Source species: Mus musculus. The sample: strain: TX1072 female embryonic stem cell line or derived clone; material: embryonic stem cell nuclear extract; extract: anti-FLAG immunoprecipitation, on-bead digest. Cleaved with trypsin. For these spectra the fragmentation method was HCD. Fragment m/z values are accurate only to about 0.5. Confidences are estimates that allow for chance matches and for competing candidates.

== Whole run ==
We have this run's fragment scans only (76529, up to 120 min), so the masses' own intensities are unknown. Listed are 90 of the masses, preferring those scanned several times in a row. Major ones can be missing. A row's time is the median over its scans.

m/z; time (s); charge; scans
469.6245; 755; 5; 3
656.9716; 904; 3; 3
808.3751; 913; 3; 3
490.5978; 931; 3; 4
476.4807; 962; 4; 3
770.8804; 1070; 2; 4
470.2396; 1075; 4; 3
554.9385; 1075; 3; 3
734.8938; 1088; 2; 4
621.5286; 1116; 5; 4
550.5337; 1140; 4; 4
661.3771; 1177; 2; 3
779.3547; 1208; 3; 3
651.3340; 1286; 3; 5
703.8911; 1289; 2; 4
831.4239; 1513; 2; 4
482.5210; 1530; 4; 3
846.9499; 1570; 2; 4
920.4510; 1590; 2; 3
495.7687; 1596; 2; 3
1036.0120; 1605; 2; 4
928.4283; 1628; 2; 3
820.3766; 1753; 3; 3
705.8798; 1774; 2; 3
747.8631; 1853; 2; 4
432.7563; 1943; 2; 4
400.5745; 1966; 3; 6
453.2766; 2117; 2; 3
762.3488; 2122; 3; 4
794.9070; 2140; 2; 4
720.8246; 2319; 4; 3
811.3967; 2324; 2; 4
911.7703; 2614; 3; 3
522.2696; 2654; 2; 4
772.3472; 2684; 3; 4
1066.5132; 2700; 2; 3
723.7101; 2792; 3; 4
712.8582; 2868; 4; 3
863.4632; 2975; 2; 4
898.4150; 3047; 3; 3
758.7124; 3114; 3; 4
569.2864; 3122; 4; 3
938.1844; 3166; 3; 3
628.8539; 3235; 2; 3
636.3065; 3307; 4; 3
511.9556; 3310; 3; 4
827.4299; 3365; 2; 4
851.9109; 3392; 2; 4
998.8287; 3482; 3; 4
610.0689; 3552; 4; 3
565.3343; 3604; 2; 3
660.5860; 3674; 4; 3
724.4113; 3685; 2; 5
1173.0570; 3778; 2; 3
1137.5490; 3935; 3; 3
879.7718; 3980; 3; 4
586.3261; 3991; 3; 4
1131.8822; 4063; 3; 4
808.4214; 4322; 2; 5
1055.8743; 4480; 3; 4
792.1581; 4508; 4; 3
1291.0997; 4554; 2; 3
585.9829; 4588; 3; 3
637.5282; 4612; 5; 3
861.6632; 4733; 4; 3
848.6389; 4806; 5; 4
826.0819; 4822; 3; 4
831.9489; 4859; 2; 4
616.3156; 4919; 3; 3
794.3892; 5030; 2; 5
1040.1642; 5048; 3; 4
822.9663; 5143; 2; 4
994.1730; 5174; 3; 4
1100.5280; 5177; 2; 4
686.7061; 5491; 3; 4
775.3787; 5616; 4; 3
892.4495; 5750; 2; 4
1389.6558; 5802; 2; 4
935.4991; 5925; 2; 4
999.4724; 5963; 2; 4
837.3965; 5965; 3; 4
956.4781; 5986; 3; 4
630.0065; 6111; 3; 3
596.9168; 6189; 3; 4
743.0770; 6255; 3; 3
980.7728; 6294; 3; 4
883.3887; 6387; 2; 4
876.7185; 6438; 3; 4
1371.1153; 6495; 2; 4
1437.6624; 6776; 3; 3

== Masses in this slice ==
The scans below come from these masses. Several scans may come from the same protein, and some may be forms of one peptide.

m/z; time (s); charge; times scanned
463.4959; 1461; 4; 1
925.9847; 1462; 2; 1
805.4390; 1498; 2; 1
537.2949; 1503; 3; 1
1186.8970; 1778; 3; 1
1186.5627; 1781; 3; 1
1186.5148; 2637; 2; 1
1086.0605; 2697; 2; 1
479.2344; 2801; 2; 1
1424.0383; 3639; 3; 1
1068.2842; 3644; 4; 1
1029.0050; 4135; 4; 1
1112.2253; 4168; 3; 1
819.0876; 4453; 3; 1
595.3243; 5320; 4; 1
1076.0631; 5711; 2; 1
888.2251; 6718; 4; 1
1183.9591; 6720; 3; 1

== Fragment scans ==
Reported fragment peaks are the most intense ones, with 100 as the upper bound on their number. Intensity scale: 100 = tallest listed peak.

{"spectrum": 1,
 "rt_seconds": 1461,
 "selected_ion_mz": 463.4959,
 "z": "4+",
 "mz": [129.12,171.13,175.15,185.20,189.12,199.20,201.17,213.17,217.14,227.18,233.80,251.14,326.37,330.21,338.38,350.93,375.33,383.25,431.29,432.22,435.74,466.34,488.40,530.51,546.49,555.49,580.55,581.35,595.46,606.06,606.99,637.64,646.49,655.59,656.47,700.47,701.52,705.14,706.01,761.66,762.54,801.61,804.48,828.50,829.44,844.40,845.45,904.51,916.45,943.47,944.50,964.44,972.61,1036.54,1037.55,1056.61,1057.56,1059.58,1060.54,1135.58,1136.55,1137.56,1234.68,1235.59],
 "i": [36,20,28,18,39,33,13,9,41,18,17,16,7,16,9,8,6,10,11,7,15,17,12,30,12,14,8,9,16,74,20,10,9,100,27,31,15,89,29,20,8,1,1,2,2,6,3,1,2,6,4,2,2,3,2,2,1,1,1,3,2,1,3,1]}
Plausible peptides:
- SELLVVTQERDDYKR - 0.99
Protein: MORC family CW-type zinc finger protein 3 (Morc3, F7BJB9)
Fragment annotation: y1 at 175.15, a2 at 189.12, b2-18 at 199.20, b2 at 217.14, y3(2+) at 233.80, b3 at 330.21, b8(2+) at 435.74, y3 at 466.34, y8-18(2+) at 546.49, y8(2+) at 555.49, y4 at 581.35, y9(2+) at 606.06, y10-18(2+) at 646.49, y10(2+) at 655.59, y11(2+) at 705.14, y12(2+) at 761.66

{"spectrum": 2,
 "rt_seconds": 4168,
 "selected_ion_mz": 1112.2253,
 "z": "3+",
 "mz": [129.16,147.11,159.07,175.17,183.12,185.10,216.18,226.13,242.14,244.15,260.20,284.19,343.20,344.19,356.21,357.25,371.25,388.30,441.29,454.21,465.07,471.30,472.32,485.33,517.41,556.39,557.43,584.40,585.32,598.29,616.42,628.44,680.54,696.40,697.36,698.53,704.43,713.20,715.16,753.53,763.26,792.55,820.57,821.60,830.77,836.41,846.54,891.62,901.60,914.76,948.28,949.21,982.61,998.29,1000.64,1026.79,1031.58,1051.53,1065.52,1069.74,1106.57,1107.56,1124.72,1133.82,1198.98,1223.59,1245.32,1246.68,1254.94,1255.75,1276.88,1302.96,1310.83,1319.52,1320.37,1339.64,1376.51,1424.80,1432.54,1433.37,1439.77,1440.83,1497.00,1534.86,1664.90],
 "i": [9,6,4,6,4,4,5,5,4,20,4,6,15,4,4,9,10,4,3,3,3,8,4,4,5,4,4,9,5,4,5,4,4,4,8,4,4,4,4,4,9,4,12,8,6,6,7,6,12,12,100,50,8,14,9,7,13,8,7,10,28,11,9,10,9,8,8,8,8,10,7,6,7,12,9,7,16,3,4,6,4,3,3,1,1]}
Plausible peptides:
- NEVQLLEIEKSHIHSQ[+0.9840]CEELQTEVEQLK - 0.70
- NEVQLLEIEKSHIHSQCEELQ[+0.9840]TEVEQLK - 0.20
Protein: MORC family CW-type zinc finger protein 3 (Morc3, F7BJB9)
Fragment annotation (first sequence): y1-18 at 129.16, y1 at 147.11, a2 at 216.18, b2-18 at 226.13, y2-18 at 242.14, b2 at 244.15, y2 at 260.20, b3 at 343.20, y3-17 at 371.25, y3 at 388.30, b4-17 at 454.21, b4 at 471.30, y4 at 517.41, a5 at 556.39, b5 at 584.40, y5 at 616.42, b6 at 697.36, b6 isotope at 698.53, y7 at 846.54, y15(2+) at 901.60, y25(3+) at 998.29, y17(2+) at 1026.79, y26(3+) at 1031.58, y9-18 or y18(2+) at 1069.74, parent-18(3+) at 1106.57, b19(2+) at 1124.72, y20(2+) at 1198.98, b21(2+) at 1245.32, y21(2+) at 1254.94, y22(2+) at 1319.52, y23(2+) at 1376.51, y25(2+) at 1497.00, y14 at 1664.90

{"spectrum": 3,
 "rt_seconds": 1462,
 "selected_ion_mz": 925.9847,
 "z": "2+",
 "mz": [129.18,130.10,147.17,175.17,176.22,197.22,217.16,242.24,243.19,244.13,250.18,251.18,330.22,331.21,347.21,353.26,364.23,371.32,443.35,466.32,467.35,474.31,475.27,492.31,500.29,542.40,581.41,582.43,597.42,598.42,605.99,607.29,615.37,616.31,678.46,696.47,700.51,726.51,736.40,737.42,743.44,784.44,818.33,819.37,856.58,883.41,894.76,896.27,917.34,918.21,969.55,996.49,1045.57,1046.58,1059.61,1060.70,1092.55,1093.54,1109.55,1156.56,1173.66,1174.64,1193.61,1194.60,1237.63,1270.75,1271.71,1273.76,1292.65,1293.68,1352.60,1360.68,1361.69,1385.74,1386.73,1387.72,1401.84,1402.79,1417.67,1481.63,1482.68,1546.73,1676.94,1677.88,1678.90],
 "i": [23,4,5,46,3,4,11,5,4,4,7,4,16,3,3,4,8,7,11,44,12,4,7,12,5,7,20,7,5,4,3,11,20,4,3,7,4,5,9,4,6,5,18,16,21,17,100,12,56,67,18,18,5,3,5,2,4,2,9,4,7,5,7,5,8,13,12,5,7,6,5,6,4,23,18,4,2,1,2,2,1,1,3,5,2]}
The same neutral mass as scan 1, at another charge and at about the same time. Shared peaks include scan 1's b2, b3, y1, y3, y4 and y9(2+).
Plausible peptides:
- SELLVVTQERDDYKR - 0.99
Protein: MORC family CW-type zinc finger protein 3 (Morc3, F7BJB9)
Fragment annotation: y1 at 175.17, b2 at 217.16, b3 at 330.22, b4 at 443.35, y3 at 466.32, y3 isotope at 467.35, b5 at 542.40, y4 at 581.41, y4 isotope at 582.43, y9(2+) at 605.99, y5-18 at 678.46, y5 at 696.47, y13(2+) at 818.33, parent-18(2+) at 917.34, y8-17 at 1092.55, y8-17 isotope at 1093.54, y8 at 1109.55, y9-17 at 1193.61, y9-17 isotope at 1194.60, b11 at 1270.75, b11 isotope at 1271.71, y10-17 at 1292.65, y10-17 isotope at 1293.68, b12 at 1385.74, b12 isotope at 1386.73, b14 at 1676.94

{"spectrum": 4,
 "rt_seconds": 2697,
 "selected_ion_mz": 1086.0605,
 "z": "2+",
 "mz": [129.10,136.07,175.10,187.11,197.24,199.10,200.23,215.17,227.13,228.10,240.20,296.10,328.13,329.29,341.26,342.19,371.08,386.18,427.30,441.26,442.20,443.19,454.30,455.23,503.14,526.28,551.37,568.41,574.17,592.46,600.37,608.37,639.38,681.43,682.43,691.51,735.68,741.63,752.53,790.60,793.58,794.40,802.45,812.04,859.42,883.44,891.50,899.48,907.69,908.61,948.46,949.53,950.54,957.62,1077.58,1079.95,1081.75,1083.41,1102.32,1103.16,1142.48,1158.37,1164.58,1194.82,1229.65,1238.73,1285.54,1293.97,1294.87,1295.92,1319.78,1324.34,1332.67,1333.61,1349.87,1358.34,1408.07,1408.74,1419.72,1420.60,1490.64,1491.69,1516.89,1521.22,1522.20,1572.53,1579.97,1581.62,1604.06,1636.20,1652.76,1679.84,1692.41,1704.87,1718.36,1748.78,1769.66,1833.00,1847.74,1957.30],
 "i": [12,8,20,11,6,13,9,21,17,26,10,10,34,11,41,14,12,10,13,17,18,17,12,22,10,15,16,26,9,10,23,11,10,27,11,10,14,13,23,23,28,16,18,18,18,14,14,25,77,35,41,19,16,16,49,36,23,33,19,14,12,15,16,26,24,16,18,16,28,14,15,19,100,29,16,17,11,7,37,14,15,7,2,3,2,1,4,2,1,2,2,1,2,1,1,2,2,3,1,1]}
Plausible peptides:
- IINLNLASPASEPENSSMKR - 0.99
Protein: MORC family CW-type zinc finger protein 3 (Morc3, F7BJB9)
Fragment annotation: y1 at 175.10, a2 at 199.10, b2 at 227.13, b3 at 341.26, b4 at 454.30, b5-17 at 551.37, b5 at 568.41, y5 at 608.37, b6 at 681.43, b6 isotope at 682.43, b7 at 752.53, y15-18(2+) at 793.58, y15(2+) at 802.45, y16(2+) at 859.42, y8 at 948.46, y8 isotope at 949.53, y10 at 1164.58, y12 at 1332.67, y12 isotope at 1333.61, y13 at 1419.72, y13 isotope at 1420.60, y14 at 1490.64, y14 isotope at 1491.69

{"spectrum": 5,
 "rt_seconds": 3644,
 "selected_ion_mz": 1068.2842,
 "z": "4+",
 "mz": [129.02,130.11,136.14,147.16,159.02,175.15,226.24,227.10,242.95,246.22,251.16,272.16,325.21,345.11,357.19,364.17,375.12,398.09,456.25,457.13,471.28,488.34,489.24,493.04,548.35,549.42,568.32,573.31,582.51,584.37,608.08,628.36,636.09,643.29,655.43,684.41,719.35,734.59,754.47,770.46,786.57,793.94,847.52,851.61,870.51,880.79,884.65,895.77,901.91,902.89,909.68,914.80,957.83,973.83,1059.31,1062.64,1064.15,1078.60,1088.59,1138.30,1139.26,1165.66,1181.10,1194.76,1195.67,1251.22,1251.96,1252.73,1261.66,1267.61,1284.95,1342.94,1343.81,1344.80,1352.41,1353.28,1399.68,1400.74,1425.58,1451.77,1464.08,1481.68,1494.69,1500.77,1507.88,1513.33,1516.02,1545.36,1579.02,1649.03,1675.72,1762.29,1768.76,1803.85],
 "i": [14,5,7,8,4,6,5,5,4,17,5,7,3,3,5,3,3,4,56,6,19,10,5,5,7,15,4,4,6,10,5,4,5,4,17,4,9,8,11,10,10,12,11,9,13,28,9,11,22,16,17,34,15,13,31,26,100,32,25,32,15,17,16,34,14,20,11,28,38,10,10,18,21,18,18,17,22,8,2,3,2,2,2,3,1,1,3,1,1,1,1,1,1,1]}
Plausible peptides:
- RLSNPPVENSSYKNDDDEDVIILEENSTPKPAVDLEVK at M+1 - 0.85
Protein: MORC family CW-type zinc finger protein 3 (Morc3, F7BJB9)
Fragment annotation: a1 or y1-18 at 129.02, immonium Y at 136.14, y1 at 147.16, y2 at 246.22, y3 at 375.12, b4 at 471.28, y4 at 488.34, b5 at 568.32, y6-18 at 684.41, b14(2+) at 793.94, b15(2+) at 851.61, y8 at 870.51, y28(3+) or b28(3+) at 1059.31, y10-17 at 1078.60, b19(2+) or y29(3+) at 1088.59, b20(2+) at 1138.30, b21(2+) at 1194.76, b22(2+) at 1251.22, b34(3+) at 1261.66, y23(2+) at 1284.95, y25(2+) at 1399.68

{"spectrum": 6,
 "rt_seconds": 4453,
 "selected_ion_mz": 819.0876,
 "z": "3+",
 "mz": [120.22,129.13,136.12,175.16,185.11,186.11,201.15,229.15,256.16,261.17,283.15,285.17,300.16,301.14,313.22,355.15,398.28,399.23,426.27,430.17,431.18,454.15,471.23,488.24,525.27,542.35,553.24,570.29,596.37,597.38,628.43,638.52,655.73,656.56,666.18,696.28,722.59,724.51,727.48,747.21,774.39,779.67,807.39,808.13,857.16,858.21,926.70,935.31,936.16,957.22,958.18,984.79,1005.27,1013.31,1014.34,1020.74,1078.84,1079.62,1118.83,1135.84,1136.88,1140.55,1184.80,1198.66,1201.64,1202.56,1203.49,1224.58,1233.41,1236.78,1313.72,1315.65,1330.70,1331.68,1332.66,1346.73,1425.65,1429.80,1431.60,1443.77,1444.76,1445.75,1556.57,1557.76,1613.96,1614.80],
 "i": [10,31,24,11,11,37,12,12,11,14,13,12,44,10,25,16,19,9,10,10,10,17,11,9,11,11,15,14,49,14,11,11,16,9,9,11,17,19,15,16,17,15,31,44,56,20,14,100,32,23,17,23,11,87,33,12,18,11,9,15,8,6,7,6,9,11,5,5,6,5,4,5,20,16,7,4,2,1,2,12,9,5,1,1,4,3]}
Plausible peptides:
- ANNMGVGVVGIIECNFLKPTHNK - 0.99
Protein: MORC family CW-type zinc finger protein 3 (Morc3, F7BJB9)
Fragment annotation: immonium F at 120.22, y1-18 at 129.13, b2 at 186.11, y2 at 261.17, b3-17 at 283.15, b3 at 300.16, y3 at 398.28, b4 at 431.18, b5-17 at 471.23, b5 at 488.24, b6-17 at 570.29, y5 at 596.37, y5 isotope at 597.38, y11(2+) at 666.18, y12(2+) at 722.59, y6 at 724.51, b15-18(2+) at 727.48, y14(2+) at 807.39, y15(2+) at 857.16, y17(2+) at 935.31, y18(2+) at 984.79, y19(2+) at 1013.31, b20-18(2+) at 1020.74, y20(2+) at 1078.84, y21(2+) at 1135.84, y10 at 1201.64, b13-18 at 1236.78, y11-17 at 1313.72, y11 at 1330.70, y11 isotope at 1331.68, y12 at 1443.77, y12 isotope at 1444.76, y14 at 1613.96, y14 isotope at 1614.80

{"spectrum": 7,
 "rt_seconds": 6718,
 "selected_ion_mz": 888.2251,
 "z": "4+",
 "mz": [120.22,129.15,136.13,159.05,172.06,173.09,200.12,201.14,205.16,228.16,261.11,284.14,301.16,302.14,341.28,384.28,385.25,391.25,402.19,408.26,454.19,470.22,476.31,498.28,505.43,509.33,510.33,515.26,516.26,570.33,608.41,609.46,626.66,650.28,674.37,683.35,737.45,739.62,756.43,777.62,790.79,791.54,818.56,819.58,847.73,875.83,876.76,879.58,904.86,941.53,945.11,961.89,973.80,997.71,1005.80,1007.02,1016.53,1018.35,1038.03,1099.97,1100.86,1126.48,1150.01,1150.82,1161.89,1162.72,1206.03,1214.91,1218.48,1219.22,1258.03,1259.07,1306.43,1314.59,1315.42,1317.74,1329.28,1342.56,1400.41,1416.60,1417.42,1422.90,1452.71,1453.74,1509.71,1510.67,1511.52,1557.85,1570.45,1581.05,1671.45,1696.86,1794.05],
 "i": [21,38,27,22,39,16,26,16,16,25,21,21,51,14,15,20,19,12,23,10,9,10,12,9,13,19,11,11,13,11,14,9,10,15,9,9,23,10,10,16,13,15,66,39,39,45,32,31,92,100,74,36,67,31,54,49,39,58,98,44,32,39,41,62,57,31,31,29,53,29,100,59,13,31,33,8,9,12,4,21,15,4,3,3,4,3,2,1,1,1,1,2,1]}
Plausible peptides:
- NGETMSVGFLSQTYLEVIKAEHVVVPIVTFNK - 0.99
Protein: MORC family CW-type zinc finger protein 3 (Morc3, F7BJB9)
Fragment annotation: immonium F at 120.22, y1-18 at 129.15, immonium Y at 136.13, b2 at 172.06, y2 at 261.11, b3-17 at 284.14, b3 at 301.16, b4-18 at 384.28, y3-17 at 391.25, b4 at 402.19, y3 at 408.26, y4 at 509.33, b5-18 at 515.26, b5-17 at 516.26, y5 at 608.41, y7 at 818.56, y7 isotope at 819.58, y15(2+) at 847.73, b16(2+) at 879.58, y17(2+) at 961.89, y9 at 1016.53, y18(2+) at 1018.35, y19(2+) at 1099.97, b21(2+) or y20(2+) at 1150.01, b22(2+) at 1218.48, y22(2+) at 1258.03, y23(2+) at 1314.59, y25(2+) at 1416.60, y13 at 1452.71, y13 isotope at 1453.74, y27(2+) at 1509.71, y14 at 1581.05

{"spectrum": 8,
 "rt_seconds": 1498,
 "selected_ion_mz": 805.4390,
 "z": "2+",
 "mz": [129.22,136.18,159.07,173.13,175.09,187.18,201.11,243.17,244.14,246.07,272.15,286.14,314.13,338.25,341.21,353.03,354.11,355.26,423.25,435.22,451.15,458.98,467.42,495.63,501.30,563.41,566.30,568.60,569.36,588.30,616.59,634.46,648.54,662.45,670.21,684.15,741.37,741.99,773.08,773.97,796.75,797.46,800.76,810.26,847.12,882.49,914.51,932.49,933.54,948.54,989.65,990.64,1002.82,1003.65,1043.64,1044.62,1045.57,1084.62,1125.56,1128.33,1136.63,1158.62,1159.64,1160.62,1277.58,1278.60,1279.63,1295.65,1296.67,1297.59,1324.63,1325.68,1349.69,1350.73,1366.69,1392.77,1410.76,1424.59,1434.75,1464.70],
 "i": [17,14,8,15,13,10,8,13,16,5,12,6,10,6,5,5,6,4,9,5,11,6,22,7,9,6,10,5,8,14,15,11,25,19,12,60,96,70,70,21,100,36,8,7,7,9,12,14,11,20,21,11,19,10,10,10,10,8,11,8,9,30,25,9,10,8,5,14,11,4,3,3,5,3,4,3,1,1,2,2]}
Plausible peptides:
- SLAYIERDVYRPK - 0.99
Protein: MORC family CW-type zinc finger protein 3 (Morc3, F7BJB9)
Fragment annotation: y1-18 at 129.22, immonium Y at 136.18, a2 at 173.13, b2 at 201.11, y2 or a3 at 244.14, b3 at 272.15, b4 at 435.22, y7(2+) at 467.42, y4 at 563.41, y9(2+) at 588.30, y5 at 662.45, y10(2+) at 670.21, b11(2+) at 684.15, parent-18(2+) at 796.75, b8 at 948.54, y8-18 at 1044.62, y9-17 at 1158.62, y9-17 isotope at 1159.64, b11-17 at 1349.69, b11-17 isotope at 1350.73, b11 at 1366.69, y11-17 at 1392.77

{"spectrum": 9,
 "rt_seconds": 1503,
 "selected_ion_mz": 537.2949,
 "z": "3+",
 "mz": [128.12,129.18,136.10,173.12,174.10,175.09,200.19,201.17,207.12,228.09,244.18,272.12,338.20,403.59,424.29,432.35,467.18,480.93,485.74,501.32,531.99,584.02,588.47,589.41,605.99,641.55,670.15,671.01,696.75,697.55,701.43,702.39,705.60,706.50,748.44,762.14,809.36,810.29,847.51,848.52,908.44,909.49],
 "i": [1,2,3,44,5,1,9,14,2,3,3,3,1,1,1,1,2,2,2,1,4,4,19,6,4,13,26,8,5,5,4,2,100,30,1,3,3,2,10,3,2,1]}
The same neutral mass as scan 8, at another charge and at about the same time. Recurring here: scan 8's b2, b3, y7(2+), y9(2+) and y10(2+).
Plausible peptides:
- SLAYIERDVYRPK - 0.99
Protein: MORC family CW-type zinc finger protein 3 (Morc3, F7BJB9)
Fragment annotation: immonium Y at 136.10, a2 at 173.12, b2 at 201.17, b3 at 272.12, y7(2+) at 467.18, y8(2+) at 531.99, y9(2+) at 588.47, b10(2+) at 605.99, y10(2+) at 670.15, y11(2+) at 705.60, y12(2+) at 762.14

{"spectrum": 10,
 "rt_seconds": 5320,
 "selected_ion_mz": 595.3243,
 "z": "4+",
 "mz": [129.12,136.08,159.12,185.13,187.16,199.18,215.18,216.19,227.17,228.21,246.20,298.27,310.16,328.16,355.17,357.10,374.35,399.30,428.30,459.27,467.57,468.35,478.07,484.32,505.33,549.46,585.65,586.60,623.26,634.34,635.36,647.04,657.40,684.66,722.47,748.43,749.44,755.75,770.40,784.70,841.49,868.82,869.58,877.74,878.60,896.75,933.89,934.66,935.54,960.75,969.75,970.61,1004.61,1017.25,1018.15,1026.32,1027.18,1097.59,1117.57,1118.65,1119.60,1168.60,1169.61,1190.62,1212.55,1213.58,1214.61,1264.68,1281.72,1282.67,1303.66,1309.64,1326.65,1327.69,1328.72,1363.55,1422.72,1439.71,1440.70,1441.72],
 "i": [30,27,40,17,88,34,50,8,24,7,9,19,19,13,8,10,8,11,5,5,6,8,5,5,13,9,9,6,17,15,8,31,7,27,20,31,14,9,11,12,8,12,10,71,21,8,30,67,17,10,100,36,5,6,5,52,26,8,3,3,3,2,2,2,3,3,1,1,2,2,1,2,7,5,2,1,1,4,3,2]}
Plausible peptides:
- LTILALGEKLNDYWNEMKVK - 0.99
Protein: MORC family CW-type zinc finger protein 3 (Morc3, F7BJB9)
Fragment annotation: y1-18 at 129.12, immonium Y at 136.08, immonium W at 159.12, a2 at 187.16, b2 at 215.18, y2 at 246.20, b3-18 at 310.16, b3 at 328.16, y3 at 374.35, a5 at 484.32, y4 at 505.33, y8(2+) at 549.46, y14(3+) at 585.65, y15(3+) at 623.26, y5 at 634.34, y5 isotope at 635.36, y16(3+) at 647.04, y17(3+) at 684.66, y6 at 748.43, y6 isotope at 749.44, y12(2+) at 784.70, y14(2+) at 877.74, y15(2+) at 933.89, y7 at 934.66, y7 isotope at 935.54, y16-18(2+) at 960.75, y16(2+) at 969.75, y17-18(2+) at 1017.25, y17(2+) at 1026.32, y8 at 1097.59, y9 at 1212.55, b12 at 1281.72, y10-17 at 1309.64, y10 at 1326.65, y10 isotope at 1327.69, y11 at 1439.71, y11 isotope at 1440.70

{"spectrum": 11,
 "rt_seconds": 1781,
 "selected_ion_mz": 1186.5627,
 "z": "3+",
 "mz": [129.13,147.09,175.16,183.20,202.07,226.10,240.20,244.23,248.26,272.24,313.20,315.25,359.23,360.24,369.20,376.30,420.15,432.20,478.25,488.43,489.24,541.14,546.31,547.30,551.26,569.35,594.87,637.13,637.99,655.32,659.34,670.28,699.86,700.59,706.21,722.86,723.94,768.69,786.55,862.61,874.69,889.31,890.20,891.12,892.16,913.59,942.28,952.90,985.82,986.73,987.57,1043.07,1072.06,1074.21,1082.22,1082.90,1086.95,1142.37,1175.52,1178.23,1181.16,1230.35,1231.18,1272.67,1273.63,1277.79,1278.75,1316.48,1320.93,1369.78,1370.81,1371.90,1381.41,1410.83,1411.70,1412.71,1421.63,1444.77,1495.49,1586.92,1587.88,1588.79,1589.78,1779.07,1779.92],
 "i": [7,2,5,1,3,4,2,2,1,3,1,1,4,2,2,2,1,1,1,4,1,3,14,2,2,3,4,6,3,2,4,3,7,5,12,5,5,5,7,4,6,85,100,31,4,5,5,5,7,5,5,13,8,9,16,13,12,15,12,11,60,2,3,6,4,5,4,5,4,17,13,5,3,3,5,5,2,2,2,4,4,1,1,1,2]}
Plausible peptides:
- SEQSHTEQSGIHVDLVSSPKPCVQASSTSTSTSR - 0.90
Protein: MORC family CW-type zinc finger protein 3 (Morc3, F7BJB9)
Fragment annotation: y1 at 175.16, b5 at 569.35, b6 at 670.28, y14(2+) at 706.21, y17(2+) at 862.61, y9 at 913.59, y30(3+) at 1043.07, y31(3+) at 1072.06, b20(2+) at 1074.21, y25(2+) at 1272.67, y26(2+) at 1316.48, y14 at 1411.70, y14 isotope at 1412.71, y28(2+) at 1444.77

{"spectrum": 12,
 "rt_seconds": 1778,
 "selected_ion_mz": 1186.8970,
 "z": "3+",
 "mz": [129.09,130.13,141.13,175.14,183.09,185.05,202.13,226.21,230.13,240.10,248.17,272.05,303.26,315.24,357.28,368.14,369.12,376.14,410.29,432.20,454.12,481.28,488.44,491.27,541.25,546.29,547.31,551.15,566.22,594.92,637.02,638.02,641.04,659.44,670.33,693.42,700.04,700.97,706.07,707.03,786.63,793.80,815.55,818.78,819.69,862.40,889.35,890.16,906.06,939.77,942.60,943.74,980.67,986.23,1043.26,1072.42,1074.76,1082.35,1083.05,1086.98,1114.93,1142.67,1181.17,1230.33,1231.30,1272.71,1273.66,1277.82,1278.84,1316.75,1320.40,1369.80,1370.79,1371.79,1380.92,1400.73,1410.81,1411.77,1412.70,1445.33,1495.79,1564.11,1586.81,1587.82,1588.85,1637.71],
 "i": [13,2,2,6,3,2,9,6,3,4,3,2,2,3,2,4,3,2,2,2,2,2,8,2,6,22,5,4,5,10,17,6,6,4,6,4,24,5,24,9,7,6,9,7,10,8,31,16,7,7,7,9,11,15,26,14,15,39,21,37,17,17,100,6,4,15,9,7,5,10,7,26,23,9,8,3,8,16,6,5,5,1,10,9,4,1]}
Plausible peptides:
- SEQSHTEQ[+0.9840]SGIHVDLVSSPKPCVQASSTSTSTSR - 0.45
- SEQSHTEQSGIHVDLVSSPKPCVQASSTSTSTSR at M+1 - 0.10
Protein: MORC family CW-type zinc finger protein 3 (Morc3, F7BJB9), if the peptide is right
Fragment annotation (first sequence): y1 at 175.14, b4 at 432.20, a5 at 541.25, b6 at 670.33, y17(2+) at 862.40, y18(2+) at 906.06, y30(3+) at 1043.26, b10 at 1072.42, b20(2+) at 1074.76, y32(3+) or b21-17(2+) at 1114.93, parent-18(3+) at 1181.17, y25(2+) at 1272.71, y27(2+) at 1380.92, b27(2+) at 1410.81, y14 at 1411.77, y14 isotope at 1412.70, y28(2+) at 1445.33

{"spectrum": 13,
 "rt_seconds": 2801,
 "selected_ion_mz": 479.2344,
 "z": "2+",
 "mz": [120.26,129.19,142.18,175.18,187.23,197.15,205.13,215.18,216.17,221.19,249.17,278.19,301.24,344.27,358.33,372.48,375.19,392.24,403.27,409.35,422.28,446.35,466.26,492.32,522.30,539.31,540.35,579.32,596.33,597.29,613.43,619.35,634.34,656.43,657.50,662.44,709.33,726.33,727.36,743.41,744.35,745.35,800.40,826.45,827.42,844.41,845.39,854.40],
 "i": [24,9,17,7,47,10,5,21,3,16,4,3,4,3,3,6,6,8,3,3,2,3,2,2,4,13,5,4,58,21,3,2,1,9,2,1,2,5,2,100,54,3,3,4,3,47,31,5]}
Plausible peptides:
- ITFGFNCR - 0.99
Protein: MORC family CW-type zinc finger protein 3 (Morc3, F7BJB9)
Fragment annotation: immonium F at 120.26, y1 at 175.18, a2 at 187.23, b2-18 at 197.15, b2 at 215.18, y2 at 278.19, b3-18 at 344.27, y3-17 at 375.19, y3 at 392.24, y4-17 at 522.30, y4 at 539.31, y4 isotope at 540.35, y5-17 at 579.32, y5 at 596.33, y5 isotope at 597.29, b6-18 at 662.44, y6-17 at 726.33, y6-17 isotope at 727.36, y6 at 743.41, y6 isotope at 744.35, y7-18 at 826.45, y7 at 844.41, y7 isotope at 845.39

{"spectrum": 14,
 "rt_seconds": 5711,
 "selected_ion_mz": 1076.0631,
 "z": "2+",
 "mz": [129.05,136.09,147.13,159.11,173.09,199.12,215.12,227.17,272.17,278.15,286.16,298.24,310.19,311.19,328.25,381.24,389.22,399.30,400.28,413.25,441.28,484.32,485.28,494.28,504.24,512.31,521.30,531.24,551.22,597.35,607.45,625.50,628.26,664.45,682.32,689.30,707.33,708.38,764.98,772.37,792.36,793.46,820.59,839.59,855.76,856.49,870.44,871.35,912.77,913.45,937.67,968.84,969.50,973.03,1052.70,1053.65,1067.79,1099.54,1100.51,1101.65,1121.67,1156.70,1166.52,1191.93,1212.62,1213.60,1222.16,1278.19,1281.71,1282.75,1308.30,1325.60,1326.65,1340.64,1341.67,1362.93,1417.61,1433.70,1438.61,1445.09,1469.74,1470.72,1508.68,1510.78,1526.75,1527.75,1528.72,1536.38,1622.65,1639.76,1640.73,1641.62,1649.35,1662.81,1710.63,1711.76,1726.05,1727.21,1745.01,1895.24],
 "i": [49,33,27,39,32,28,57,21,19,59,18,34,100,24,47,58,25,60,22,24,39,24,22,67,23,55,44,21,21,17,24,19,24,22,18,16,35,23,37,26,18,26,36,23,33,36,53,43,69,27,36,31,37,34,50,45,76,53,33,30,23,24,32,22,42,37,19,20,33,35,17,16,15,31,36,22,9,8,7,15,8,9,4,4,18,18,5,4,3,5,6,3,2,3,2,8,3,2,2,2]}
Against scan 10, this peptide measures about 227.16 Da lighter. Shared peaks include that scan's b2, b3 and b12. Moved by the same mass: scan 10's y3 to 147.13 (y1 here), y4 to 278.15 (y2 here), y6 to 521.30 (y4 here), y7 to 707.33 (y5 here), y8 to 870.44 (y6 here).
Plausible peptides:
- LTILALGEKLNDYWNEMK - 0.99
Protein: MORC family CW-type zinc finger protein 3 (Morc3, F7BJB9)
Fragment annotation: y1-18 at 129.05, immonium Y at 136.09, y1 at 147.13, immonium W at 159.11, b2 at 215.12, y2 at 278.15, b3-18 at 310.19, b3 at 328.25, y3-18 at 389.22, a4 at 413.25, b4 at 441.28, a5 at 484.32, b5-18 at 494.28, y4-17 at 504.24, b5 at 512.31, y4 at 521.30, b6-18 at 607.45, b6 at 625.50, b7-18 at 664.45, y5-18 at 689.30, y5 at 707.33, b8-18 at 793.46, y13(2+) at 820.59, y6 at 870.44, y15(2+) at 912.77, b16(2+) at 937.67, b10 at 1052.70, y8 at 1099.54, y8 isotope at 1100.51, y9 at 1212.62, y9 isotope at 1213.60, b12 at 1281.71, y10 at 1340.64, y11 at 1469.74, y11 isotope at 1470.72, y12-18 at 1508.68, y12 at 1526.75, y12 isotope at 1527.75, y13-17 at 1622.65, y13 at 1639.76, b15 at 1745.01

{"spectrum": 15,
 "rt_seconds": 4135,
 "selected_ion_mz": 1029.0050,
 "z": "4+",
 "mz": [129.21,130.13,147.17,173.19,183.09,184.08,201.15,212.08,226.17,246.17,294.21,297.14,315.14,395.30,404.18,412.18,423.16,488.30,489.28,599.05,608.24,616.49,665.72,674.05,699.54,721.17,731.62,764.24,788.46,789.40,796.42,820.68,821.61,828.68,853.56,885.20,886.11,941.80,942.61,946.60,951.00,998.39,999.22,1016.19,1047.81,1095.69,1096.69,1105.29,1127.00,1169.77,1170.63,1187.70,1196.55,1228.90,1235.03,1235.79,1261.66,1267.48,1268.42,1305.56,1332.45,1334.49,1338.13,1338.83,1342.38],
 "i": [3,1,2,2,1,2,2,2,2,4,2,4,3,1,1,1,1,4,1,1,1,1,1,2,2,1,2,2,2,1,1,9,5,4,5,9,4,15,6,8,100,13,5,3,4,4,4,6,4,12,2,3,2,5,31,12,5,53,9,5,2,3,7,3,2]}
Plausible peptides:
- LSNPPVENSSYKNDDDEDVIILEENSTPKPAVDLEVK - 0.99
Protein: MORC family CW-type zinc finger protein 3 (Morc3, F7BJB9)
Fragment annotation: y1-18 at 129.21, y1 at 147.17, a2 at 173.19, y2 at 246.17, b3-18 at 297.14, b3 at 315.14, y4 at 488.30, y4 isotope at 489.28, y13(2+) at 699.54, y15(2+) at 828.68, y8-17 at 853.56, y16(2+) at 885.20, y17(2+) at 941.80, y18(2+) or y9 at 998.39, y19(2+) at 1047.81, y10 at 1095.69, y10 isotope at 1096.69, y20(2+) at 1105.29, y21(2+) at 1169.77, y33(3+) at 1235.03, y24(2+) at 1342.38

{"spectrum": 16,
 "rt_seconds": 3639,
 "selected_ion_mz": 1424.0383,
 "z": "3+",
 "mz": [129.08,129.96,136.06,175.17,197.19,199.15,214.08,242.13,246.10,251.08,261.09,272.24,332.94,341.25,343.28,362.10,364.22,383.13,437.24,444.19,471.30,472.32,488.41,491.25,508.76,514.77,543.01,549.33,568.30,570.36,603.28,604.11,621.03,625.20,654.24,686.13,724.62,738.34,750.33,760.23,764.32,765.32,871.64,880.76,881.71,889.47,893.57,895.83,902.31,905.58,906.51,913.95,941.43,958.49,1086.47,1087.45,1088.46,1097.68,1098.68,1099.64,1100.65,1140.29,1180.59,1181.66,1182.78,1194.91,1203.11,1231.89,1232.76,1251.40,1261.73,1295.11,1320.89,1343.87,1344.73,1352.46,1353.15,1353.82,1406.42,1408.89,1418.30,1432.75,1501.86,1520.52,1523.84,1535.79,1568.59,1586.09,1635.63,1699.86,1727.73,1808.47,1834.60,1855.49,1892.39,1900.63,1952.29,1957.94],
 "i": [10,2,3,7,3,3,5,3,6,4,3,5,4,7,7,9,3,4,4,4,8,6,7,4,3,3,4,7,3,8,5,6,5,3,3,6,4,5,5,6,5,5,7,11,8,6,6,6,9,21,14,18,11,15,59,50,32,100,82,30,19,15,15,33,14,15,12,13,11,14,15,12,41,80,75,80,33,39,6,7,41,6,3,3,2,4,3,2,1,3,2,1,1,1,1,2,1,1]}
Plausible peptides:
- RLSNPPVENSSYKNDDDEDVIILEENSTPKPAVDLEVK at M+1 - 0.45
- RLSNPPVENSSYKNDDDEDVIILEEN[+0.9840]STPKPAVDLEVK - 0.05
Protein: MORC family CW-type zinc finger protein 3 (Morc3, F7BJB9), if the peptide is right
Fragment annotation (first sequence): a1 or y1-18 at 129.08, immonium Y at 136.06, a2 at 242.13, y2 at 246.10, b4 at 471.30, y4 at 488.41, b5 at 568.30, y5 at 603.28, b7 at 764.32, b8 at 893.57, y17(2+) at 941.43, b25(3+) at 958.49, b11 at 1181.66, b11 isotope at 1182.78, b21(2+) at 1194.91, b22(2+) at 1251.40, y27-18(2+) at 1535.79

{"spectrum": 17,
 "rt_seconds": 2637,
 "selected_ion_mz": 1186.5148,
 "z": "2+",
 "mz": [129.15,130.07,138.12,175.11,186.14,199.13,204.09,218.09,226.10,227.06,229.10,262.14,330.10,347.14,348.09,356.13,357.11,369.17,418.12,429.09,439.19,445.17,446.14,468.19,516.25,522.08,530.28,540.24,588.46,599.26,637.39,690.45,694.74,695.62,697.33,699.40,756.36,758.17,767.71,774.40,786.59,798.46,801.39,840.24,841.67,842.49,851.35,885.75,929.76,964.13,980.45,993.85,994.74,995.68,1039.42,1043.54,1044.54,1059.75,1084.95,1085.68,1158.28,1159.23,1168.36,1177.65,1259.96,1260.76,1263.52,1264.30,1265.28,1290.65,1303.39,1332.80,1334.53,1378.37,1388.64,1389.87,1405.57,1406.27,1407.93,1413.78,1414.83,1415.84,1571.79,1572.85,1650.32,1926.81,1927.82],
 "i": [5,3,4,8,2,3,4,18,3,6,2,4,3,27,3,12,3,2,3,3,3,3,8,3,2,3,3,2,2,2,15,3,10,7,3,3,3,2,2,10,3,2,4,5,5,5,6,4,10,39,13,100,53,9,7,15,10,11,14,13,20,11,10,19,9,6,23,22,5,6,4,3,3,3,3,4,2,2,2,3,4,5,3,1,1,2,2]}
Plausible peptides:
- NCEVPEEPEDEDLVHPTYEK - 0.90
Protein: MORC family CW-type zinc finger protein 3 (Morc3, F7BJB9)
Fragment annotation: y1-18 at 129.15, b2 at 218.09, b3-17 at 330.10, b3 at 347.14, a4 at 418.12, b4-17 at 429.09, y3 at 439.19, b4 at 446.14, y4 at 540.24, y5 at 637.39, y6-18 at 756.36, y6 at 774.40, y13(2+) at 786.59, b7 at 801.39, y16(2+) at 964.13, parent-18(2+) at 1177.65, y13 at 1571.79, y13 isotope at 1572.85, y16 at 1926.81

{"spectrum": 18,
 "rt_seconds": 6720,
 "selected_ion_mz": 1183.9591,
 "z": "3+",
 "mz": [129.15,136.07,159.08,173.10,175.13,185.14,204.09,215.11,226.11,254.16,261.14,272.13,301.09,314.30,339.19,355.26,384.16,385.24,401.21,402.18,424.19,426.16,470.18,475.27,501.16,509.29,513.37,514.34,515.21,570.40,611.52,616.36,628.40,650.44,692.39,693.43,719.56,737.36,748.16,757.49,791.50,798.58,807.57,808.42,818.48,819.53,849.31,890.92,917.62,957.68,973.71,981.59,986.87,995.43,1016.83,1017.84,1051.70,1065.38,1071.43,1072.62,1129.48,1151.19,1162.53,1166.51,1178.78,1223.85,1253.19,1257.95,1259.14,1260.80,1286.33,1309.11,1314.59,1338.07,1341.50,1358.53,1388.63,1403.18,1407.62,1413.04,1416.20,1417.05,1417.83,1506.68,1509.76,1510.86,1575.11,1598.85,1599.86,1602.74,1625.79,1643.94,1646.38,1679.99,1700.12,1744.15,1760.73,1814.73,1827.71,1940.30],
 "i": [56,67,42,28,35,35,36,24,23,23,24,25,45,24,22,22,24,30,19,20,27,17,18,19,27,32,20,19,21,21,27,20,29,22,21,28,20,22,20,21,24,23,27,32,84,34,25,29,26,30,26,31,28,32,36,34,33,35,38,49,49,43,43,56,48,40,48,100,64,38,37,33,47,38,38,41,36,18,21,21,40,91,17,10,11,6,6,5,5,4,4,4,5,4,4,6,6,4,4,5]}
Same neutral mass as scan 7, in a different charge state and at about the same time. Shared peaks include that scan's y2, y4, y7, y9, y22(2+), y23(2+), y25(2+) and y27(2+).
Plausible peptides:
- NGETMSVGFLSQTYLEVIKAEHVVVPIVTFNK - 0.90
Protein: MORC family CW-type zinc finger protein 3 (Morc3, F7BJB9)
Fragment annotation: y1-18 at 129.15, immonium Y at 136.07, y2 at 261.14, b3 at 301.09, b4-18 at 384.16, b4 at 402.18, y4 at 509.29, b5-18 at 515.21, y7 at 818.48, y7 isotope at 819.53, y8 at 917.62, b27(3+) at 981.59, y9 at 1016.83, y22(2+) at 1257.95, y23(2+) at 1314.59, y25(2+) at 1416.20, y27(2+) at 1509.76, y28(2+) at 1575.11, y29(2+) at 1625.79

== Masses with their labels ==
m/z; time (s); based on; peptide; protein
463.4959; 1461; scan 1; SELLVVTQERDDYKR; Morc3
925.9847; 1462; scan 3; SELLVVTQERDDYKR; Morc3
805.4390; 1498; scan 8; SLAYIERDVYRPK; Morc3
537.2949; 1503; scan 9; SLAYIERDVYRPK; Morc3
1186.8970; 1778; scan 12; SEQSHTEQ[+0.9840]SGIHVDLVSSPKPCVQASSTSTSTSR (only a guess); Morc3, if the peptide is right
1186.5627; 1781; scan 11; SEQSHTEQSGIHVDLVSSPKPCVQASSTSTSTSR; Morc3
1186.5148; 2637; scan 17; NCEVPEEPEDEDLVHPTYEK; Morc3
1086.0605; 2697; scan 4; IINLNLASPASEPENSSMKR; Morc3
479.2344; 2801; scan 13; ITFGFNCR; Morc3
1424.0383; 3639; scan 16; RLSNPPVENSSYKNDDDEDVIILEENSTPKPAVDLEVK at M+1 (only a guess); Morc3, if the peptide is right
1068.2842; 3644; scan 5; RLSNPPVENSSYKNDDDEDVIILEENSTPKPAVDLEVK at M+1; Morc3
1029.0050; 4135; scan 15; LSNPPVENSSYKNDDDEDVIILEENSTPKPAVDLEVK; Morc3
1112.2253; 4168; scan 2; NEVQLLEIEKSHIHSQ[+0.9840]CEELQTEVEQLK (site uncertain); Morc3
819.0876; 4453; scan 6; ANNMGVGVVGIIECNFLKPTHNK; Morc3
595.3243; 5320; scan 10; LTILALGEKLNDYWNEMKVK; Morc3
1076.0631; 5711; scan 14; LTILALGEKLNDYWNEMK; Morc3
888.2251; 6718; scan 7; NGETMSVGFLSQTYLEVIKAEHVVVPIVTFNK; Morc3
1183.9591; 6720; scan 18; NGETMSVGFLSQTYLEVIKAEHVVVPIVTFNK; Morc3

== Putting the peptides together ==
- Scans 1, 2, 3, 4, 5, 6, 7, 8, 9, 10, 11, 13, 14, 15, 17 and 18: 13 peptides of MORC family CW-type zinc finger protein 3 (Morc3, F7BJB9). These scans cover residues 121-152, 281-293, 301-308, 336-358, 369-388, 445-464, 527-546, 561-598, 605-638, 704-718 and 838-865 of its 942 residues. Scans 12 and 16 may belong here too.